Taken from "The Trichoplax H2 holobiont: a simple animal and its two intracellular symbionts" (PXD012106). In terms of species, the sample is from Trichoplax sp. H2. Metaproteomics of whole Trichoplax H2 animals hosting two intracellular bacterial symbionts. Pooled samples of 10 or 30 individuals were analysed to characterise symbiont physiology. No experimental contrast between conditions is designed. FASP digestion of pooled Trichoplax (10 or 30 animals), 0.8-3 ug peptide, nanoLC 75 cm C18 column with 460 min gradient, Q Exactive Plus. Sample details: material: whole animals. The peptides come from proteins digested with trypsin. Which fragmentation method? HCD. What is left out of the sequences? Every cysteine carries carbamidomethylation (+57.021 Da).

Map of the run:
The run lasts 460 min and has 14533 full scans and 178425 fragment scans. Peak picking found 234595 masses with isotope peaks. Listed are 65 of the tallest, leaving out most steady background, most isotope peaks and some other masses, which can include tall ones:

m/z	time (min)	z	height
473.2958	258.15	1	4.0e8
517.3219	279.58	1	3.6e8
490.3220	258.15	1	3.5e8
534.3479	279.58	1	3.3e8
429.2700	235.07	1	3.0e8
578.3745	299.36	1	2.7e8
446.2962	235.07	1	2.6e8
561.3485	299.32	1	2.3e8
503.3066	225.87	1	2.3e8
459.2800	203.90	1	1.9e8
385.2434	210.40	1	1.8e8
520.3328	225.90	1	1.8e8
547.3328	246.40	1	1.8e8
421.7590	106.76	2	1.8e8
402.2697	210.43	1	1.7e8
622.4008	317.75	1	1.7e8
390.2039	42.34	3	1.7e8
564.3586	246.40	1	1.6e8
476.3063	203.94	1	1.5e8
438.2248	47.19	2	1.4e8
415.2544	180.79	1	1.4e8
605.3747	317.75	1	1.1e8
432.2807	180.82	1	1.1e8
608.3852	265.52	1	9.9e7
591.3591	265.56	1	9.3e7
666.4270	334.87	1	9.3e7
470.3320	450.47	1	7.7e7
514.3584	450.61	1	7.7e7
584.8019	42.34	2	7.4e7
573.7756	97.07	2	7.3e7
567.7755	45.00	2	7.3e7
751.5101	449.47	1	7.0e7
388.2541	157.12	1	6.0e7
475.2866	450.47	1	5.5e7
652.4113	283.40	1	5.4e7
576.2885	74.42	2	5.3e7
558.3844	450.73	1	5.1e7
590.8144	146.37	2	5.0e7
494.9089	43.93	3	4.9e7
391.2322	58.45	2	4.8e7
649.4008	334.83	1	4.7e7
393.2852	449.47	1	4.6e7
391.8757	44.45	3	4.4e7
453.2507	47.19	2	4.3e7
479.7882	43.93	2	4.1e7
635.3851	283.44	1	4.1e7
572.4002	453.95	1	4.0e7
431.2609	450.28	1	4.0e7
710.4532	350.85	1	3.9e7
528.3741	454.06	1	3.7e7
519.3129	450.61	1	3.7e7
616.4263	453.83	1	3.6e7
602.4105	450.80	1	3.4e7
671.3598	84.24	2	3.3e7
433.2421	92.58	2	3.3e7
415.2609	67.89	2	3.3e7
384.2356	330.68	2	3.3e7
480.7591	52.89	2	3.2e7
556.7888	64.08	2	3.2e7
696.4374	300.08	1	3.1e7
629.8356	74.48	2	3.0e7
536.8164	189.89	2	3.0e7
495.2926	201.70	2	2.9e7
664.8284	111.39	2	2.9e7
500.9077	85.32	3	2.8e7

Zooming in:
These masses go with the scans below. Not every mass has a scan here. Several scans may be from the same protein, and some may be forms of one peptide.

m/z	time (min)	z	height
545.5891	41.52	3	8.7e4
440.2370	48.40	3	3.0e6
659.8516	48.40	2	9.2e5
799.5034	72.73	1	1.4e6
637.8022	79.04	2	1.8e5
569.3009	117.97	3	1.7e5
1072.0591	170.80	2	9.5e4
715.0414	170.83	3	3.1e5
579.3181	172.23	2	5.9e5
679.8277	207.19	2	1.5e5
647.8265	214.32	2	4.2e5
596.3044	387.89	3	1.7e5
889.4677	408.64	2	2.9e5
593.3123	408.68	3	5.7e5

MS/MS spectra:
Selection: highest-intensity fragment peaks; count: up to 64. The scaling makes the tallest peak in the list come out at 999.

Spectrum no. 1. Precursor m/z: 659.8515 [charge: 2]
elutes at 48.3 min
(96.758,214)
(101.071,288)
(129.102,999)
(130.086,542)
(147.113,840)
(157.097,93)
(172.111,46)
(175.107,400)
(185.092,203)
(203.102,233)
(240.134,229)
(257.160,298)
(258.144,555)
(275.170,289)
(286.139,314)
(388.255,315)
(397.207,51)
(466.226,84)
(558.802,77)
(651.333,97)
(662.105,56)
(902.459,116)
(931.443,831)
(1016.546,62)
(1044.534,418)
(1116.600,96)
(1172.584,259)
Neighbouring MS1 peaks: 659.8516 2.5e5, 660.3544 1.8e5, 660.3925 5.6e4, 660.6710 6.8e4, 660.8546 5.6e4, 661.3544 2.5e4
Possible sequences:
1. TTTINREDIQK	near certain
Explained peaks:
Imm-Q 101.071
y1-H2O 129.102
y1-NH3 130.086
y1 147.113
a2 175.107
b2-H2O 185.092
b2 203.102
y2-H2O 257.160
y2-NH3 258.144
y2 275.170
b3-H2O 286.139
y3 388.255
b8++ 466.226
y9++ 558.802
prec-NH3++ 651.333
y7 902.459
b8 931.443
b9 1044.534
y9 1116.600
b10 1172.584

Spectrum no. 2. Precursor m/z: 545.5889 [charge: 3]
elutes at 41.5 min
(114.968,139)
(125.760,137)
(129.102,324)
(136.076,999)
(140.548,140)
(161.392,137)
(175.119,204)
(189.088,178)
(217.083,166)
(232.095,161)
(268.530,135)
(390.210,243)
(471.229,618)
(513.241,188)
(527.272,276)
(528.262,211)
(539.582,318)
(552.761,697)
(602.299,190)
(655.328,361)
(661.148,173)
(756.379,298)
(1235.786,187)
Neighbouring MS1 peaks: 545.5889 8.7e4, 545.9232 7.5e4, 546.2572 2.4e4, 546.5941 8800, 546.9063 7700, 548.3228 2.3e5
Possible sequences:
1. QSSEVYNATQHSQR	near certain
Explained peaks:
Imm-Y 136.076
y1 175.119
int SE-CO 189.088
int SE 217.083
y3 390.210
y8++ 471.229
y4 527.272
prec-H2O+++ 539.582
y9++ 552.761
y10++ 602.299
y5 655.328
y6 756.379

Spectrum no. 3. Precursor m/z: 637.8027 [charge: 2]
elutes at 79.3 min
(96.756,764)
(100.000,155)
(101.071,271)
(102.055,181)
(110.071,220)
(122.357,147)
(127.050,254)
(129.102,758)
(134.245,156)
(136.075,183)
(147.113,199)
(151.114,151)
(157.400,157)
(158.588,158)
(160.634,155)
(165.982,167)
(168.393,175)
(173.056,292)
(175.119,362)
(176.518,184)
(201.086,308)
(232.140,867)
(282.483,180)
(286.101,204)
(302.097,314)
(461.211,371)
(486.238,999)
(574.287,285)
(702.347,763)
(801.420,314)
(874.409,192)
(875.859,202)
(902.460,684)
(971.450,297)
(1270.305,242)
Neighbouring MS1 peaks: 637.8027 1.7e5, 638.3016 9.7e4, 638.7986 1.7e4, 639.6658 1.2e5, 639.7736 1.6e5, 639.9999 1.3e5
Possible sequences:
1. GDEATVQLNDGR	near certain
Explained peaks:
Imm-Q 101.071
Imm-E 102.055
b2 173.056
y1 175.119
y2 232.140
b3 302.097
y4 461.211
y5 574.287
y6 702.347
y7 801.420
y8 902.460

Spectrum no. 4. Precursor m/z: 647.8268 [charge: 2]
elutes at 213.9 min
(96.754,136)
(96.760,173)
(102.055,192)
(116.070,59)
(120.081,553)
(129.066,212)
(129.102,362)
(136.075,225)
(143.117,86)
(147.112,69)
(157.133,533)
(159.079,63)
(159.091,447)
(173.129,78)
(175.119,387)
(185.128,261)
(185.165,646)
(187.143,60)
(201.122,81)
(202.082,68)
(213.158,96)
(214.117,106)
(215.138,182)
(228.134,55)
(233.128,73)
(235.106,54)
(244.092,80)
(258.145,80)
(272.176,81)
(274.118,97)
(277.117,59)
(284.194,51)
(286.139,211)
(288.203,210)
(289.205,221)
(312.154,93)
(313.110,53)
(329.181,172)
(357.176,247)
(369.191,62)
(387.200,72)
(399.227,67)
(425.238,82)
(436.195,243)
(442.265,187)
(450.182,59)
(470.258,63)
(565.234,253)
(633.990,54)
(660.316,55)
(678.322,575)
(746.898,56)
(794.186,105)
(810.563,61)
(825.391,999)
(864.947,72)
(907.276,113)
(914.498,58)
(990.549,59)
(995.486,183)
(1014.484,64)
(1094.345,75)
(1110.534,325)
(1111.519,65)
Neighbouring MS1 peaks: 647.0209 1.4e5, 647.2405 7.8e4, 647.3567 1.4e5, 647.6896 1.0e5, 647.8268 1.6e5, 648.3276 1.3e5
Possible sequences:
1. LADGLFLETCR	near certain
Explained peaks:
Imm-E 102.055
Imm-F 120.081
a2 157.133
y1 175.119
b2 185.128
int ADG 244.092
int DGL 286.139
a4 329.181
b4 357.176
y3 436.195
a5 442.265
b5 470.258
y4 565.234
y5-H2O 660.316
y5 678.322
y6 825.391
y8 995.486
y9 1110.534

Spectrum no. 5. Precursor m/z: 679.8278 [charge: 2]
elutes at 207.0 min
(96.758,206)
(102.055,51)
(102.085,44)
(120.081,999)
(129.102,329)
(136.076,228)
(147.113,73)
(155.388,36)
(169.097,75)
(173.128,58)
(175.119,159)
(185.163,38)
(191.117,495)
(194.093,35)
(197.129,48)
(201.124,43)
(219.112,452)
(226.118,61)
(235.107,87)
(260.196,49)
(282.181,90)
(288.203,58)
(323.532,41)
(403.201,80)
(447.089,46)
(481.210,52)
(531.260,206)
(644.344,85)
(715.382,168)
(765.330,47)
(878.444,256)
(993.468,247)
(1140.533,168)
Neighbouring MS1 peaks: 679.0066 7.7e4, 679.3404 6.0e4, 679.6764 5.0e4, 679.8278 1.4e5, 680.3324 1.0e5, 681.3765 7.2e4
Possible sequences:
1. FAFDYALQNNR	near certain
Explained peaks:
Imm-F 120.081
Imm-Y 136.076
y1 175.119
a2 191.117
b2 219.112
int YA 235.107
y3 403.201
b4 481.210
y4 531.260
y5 644.344
y6 715.382
y7 878.444
y8 993.468
y9 1140.533

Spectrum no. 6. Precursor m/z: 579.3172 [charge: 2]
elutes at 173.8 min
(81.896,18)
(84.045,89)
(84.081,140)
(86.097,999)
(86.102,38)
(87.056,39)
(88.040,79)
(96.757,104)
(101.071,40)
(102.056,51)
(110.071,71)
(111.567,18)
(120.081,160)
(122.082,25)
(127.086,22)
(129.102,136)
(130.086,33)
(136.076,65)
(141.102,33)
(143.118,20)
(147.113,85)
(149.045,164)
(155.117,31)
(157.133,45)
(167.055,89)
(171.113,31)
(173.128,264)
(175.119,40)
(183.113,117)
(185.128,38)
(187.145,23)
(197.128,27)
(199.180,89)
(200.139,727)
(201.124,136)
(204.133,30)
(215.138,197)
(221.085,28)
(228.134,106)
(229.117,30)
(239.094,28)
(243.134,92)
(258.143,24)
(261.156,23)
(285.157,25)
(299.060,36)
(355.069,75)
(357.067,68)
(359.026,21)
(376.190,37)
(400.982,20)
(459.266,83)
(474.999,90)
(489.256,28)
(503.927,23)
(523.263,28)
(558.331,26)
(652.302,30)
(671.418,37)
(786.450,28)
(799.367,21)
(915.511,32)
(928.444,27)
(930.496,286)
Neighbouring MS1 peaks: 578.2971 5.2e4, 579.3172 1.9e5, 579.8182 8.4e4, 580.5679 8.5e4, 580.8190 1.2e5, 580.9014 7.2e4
Possible sequences:
1. NIGSDLVGLNR	near certain
Explained peaks:
Imm-L/I 86.097
a1 87.056
Imm-D 88.040
int IG-CO 143.118
int IG 171.113
y1 175.119
a2 200.139
b2 228.134
int DL 229.117
b3 285.157
y4 459.266
y5 558.331
y6 671.418
y7 786.450
y9 930.496
Probably co-isolated: SLGTFEFGGSR (2+, m/z 579.28): b2 201.124, b3 258.143, y4 376.190, y5 523.263, y6 652.302, y7 799.367

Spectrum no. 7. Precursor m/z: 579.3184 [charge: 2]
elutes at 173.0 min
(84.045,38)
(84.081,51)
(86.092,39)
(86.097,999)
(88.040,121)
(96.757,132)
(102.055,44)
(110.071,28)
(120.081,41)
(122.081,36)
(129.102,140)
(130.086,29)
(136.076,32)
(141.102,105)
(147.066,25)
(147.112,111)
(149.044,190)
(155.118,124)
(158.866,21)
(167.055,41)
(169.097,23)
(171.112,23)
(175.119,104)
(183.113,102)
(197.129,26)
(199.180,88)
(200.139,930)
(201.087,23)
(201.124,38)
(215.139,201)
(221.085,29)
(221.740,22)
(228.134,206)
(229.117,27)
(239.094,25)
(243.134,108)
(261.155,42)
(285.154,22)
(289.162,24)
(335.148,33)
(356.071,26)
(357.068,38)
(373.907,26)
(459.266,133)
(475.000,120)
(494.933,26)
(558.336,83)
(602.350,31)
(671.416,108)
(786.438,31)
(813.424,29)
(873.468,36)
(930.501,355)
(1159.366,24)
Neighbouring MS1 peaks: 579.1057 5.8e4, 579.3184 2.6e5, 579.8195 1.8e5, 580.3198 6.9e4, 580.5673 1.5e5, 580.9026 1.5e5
Same precursor as scan 6. Recurring here: that scan's b2, b3, y1, y4, y5, y6, y7 and y9.
Possible sequences:
1. NIGSDLVGLNR	near certain
Explained peaks:
Imm-L/I 86.097
Imm-D 88.040
int IG 171.112
y1 175.119
a2 200.139
int DL-CO 201.124
b2 228.134
int DL 229.117
b3 285.154
y2 289.162
y4 459.266
y5 558.336
y6 671.416
y7 786.438
y8 873.468
y9 930.501

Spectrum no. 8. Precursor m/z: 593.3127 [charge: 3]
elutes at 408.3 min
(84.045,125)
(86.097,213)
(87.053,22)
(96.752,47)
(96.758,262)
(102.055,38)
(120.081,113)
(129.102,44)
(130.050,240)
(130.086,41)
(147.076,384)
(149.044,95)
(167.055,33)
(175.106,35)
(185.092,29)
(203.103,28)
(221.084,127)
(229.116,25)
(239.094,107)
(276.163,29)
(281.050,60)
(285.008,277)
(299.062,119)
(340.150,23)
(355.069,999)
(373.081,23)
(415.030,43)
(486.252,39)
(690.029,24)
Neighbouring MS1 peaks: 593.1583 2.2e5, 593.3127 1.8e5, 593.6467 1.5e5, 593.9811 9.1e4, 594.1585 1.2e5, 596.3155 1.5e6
Possible sequences:
1. TTADFIDAVIKEIDVQ	toss-up
Explained peaks:
Imm-E-H2O 84.045
Imm-L/I 86.097
Imm-E 102.055
Imm-F 120.081
y1-NH3 130.050
y1 147.076
a2 175.106
b2-H2O 185.092
b2 203.103
y2-NH3 229.116

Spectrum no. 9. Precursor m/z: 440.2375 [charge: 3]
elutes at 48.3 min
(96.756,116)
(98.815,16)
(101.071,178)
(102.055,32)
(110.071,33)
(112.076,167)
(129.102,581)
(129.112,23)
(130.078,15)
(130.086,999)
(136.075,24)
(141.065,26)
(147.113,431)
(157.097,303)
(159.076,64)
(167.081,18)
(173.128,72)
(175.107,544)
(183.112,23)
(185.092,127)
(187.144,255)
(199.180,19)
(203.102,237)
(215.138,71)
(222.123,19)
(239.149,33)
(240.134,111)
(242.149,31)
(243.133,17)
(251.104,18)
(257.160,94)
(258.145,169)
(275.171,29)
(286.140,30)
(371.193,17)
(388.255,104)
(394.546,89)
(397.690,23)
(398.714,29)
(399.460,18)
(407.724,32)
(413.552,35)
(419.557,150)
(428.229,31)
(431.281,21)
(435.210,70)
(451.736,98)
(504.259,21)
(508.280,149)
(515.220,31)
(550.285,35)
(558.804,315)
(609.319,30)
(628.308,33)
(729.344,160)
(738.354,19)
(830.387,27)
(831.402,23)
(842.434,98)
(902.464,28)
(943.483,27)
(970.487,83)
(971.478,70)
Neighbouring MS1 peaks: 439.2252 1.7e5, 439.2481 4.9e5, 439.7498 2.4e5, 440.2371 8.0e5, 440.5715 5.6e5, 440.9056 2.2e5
Same neutral mass as scan 1, in a different charge state and at about the same time. Shared peaks include scan 1's b2, y1, y2, y3, y7 and y9++.
Possible sequences:
1. TTTINREDIQK	near certain
Explained peaks:
Imm-Q 101.071
Imm-E 102.055
y1-H2O 129.102
Imm-R 129.112
y1-NH3 130.086
y1 147.113
a2 175.107
b2-H2O 185.092
int TI-CO 187.144
b2 203.102
int TI 215.138
int IQ 242.149
y2-H2O 257.160
y2-NH3 258.145
y2 275.171
b3-H2O 286.140
y3 388.255
y7++ 451.736
y8++ 508.280
int NRED 515.220
y9-NH3++ 550.285
y9++ 558.804
y7 902.464

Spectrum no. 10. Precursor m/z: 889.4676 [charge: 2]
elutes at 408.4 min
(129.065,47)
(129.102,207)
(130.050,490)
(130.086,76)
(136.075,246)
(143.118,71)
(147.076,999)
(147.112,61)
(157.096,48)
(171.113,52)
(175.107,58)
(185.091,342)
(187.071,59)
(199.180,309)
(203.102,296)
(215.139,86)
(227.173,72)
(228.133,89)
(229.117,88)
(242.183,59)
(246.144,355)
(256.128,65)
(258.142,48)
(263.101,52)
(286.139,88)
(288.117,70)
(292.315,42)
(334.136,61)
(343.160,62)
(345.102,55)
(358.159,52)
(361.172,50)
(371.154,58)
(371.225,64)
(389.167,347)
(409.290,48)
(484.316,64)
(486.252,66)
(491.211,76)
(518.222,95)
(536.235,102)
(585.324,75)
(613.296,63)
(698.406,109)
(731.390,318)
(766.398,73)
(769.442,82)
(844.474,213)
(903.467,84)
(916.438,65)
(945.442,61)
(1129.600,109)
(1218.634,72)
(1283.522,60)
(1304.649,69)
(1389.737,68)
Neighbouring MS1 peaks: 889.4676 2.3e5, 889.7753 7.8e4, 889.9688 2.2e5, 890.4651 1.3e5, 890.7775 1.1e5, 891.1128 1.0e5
Possible sequences:
1. TTADFIDAVIKEIDVQ	near certain
Explained peaks:
y1-H2O 129.065
y1-NH3 130.050
int AV-CO 143.118
y1 147.076
int AV 171.113
a2 175.107
b2-H2O 185.091
int AD 187.071
b2 203.102
y2-H2O 228.133
y2-NH3 229.117
int IK 242.183
y2 246.144
b3-H2O 256.128
int KE 258.142
int DF 263.101
int DAV 286.139
int TAD 288.117
int ADF 334.136
y3-H2O 343.160
int EID 358.159
y3 361.172
b4-H2O 371.154
int IKE 371.225
b4 389.167
int KEID 486.252
int DFID 491.211
b5-H2O 518.222
b5 536.235
y6 731.390
y7 844.474
b9-H2O 916.438
y10 1129.600

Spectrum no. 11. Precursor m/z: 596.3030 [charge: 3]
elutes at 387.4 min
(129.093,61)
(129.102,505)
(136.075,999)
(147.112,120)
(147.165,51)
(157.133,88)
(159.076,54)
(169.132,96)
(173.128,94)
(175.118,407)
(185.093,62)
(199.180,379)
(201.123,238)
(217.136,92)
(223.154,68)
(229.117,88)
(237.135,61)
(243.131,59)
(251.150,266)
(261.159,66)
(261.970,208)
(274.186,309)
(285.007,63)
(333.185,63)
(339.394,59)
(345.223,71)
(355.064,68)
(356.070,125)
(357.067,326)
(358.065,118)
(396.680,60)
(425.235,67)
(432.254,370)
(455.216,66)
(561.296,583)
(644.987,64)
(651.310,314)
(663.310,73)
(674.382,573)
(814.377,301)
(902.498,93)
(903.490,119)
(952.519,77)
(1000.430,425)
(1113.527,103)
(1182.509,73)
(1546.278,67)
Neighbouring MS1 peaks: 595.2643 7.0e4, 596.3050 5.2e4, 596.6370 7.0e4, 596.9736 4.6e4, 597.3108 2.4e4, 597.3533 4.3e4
Possible sequences:
1. HLGLDDYADIIESAVR	near certain
Explained peaks:
Imm-Y 136.075
int SA 159.076
y1 175.118
int LD-CO 201.123
a2 223.154
int LD 229.117
int IE 243.131
b2 251.150
y2 274.186
y3 345.223
y4 432.254
y5 561.296
b6 651.310
y6 674.382
b7 814.377
y8 902.498
b9 1000.430
b10 1113.527

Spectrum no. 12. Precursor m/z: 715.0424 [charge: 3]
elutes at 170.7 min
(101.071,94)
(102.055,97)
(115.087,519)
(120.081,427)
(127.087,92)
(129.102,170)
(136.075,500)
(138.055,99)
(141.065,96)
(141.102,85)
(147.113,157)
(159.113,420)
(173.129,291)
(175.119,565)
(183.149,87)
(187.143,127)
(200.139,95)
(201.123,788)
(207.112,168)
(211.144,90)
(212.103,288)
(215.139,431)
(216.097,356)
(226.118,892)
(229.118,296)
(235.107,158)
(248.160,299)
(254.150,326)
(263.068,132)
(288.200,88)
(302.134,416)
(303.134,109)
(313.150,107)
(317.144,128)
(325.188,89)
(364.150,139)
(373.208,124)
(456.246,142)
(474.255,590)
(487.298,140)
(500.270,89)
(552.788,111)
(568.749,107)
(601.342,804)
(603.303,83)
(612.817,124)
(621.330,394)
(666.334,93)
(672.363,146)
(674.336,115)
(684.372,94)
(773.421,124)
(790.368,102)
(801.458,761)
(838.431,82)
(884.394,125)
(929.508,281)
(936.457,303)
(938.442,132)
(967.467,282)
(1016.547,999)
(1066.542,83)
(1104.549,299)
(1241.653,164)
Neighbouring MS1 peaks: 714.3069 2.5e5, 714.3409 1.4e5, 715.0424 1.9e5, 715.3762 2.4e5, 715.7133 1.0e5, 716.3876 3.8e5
Possible sequences:
1. GTITTNISNPQSQSINAQIR	near certain
Explained peaks:
Imm-Q 101.071
b2-H2O 141.065
y1 175.119
b3-H2O 254.150
y2 288.200
int PQS 313.150
int TTN 317.144
b4 373.208
b5-H2O 456.246
b5 474.255
y4 487.298
y9-NH3++ 500.270
y5 601.342
y11-NH3++ 612.817
y11++ 621.330
y7 801.458
y8 929.508
y9 1016.547
y11 1241.653

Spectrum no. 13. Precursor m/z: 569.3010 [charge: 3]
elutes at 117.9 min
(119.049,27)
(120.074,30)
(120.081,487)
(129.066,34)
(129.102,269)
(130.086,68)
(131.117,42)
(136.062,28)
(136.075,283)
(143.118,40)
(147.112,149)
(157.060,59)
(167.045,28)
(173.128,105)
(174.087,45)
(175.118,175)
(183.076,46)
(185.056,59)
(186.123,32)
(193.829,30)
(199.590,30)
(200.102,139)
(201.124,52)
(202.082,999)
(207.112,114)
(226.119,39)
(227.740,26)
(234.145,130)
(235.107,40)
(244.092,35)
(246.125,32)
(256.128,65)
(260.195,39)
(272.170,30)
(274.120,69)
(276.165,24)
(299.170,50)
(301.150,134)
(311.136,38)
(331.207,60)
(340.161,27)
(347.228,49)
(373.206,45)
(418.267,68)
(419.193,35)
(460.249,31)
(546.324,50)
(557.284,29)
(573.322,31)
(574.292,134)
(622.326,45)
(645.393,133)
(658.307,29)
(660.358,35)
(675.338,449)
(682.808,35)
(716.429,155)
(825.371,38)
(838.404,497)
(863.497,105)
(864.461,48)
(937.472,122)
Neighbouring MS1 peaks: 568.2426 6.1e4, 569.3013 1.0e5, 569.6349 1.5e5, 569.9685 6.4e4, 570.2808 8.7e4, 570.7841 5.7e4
Possible sequences:
1. AQNKDQASFAVQALSK	near certain
Explained peaks:
Imm-F 120.081
y1-H2O 129.102
y1-NH3 130.086
y1 147.112
b2-NH3 183.076
b2 200.102
y4-NH3++ 201.124
y2 234.145
int AVQ 299.170
y3 347.228
y4 418.267
y5 546.324
y6 645.393
y7 716.429
y8 863.497

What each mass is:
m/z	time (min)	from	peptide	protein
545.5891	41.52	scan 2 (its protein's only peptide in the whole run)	QSSEVYNATQHSQR	CCHC-type domain-containing protein (B3RPV3) (rests on one peptide)
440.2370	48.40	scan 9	TTTINREDIQK	Myosin motor domain-containing protein (B3SCL6)
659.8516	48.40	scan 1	TTTINREDIQK	Myosin motor domain-containing protein (B3SCL6)
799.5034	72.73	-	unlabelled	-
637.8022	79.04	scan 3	GDEATVQLNDGR	Myosin motor domain-containing protein (B3SCL6)
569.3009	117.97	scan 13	AQNKDQASFAVQALSK	Myosin motor domain-containing protein (B3SCL6)
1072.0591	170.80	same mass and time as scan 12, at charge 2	GTITTNISNPQSQSINAQIR	Isopropylmalate dehydrogenase-like domain-containing protein (B3RY01)
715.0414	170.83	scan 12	GTITTNISNPQSQSINAQIR	Isopropylmalate dehydrogenase-like domain-containing protein (B3RY01)
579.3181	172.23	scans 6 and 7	NIGSDLVGLNR	Isopropylmalate dehydrogenase-like domain-containing protein (B3RY01)
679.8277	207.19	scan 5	FAFDYALQNNR	Isopropylmalate dehydrogenase-like domain-containing protein (B3RY01)
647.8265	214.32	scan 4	LADGLFLETCR	Isopropylmalate dehydrogenase-like domain-containing protein (B3RY01)
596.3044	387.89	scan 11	HLGLDDYADIIESAVR	Isopropylmalate dehydrogenase-like domain-containing protein (B3RY01)
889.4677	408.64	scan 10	TTADFIDAVIKEIDVQ	Isopropylmalate dehydrogenase-like domain-containing protein (B3RY01)
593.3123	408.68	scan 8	TTADFIDAVIKEIDVQ (uncertain)	Isopropylmalate dehydrogenase-like domain-containing protein (B3RY01), if the peptide is right

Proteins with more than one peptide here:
- Scans 1, 3, 9 and 13: 3 peptides of Myosin motor domain-containing protein (TRIADDRAFT_51158, B3SCL6, Trichoplax adhaerens). These scans cover residues 59-81 and 407-422 of its 538 residues.
- Scans 4, 5, 6, 7, 10, 11 and 12: 6 peptides of Isopropylmalate dehydrogenase-like domain-containing protein (TRIADDRAFT_63943, B3RY01, Trichoplax adhaerens). These scans cover residues 146-165, 232-242, 256-266, 341-351, 367-382 and 400-415 of its 415 residues. Scan 8 may belong here too.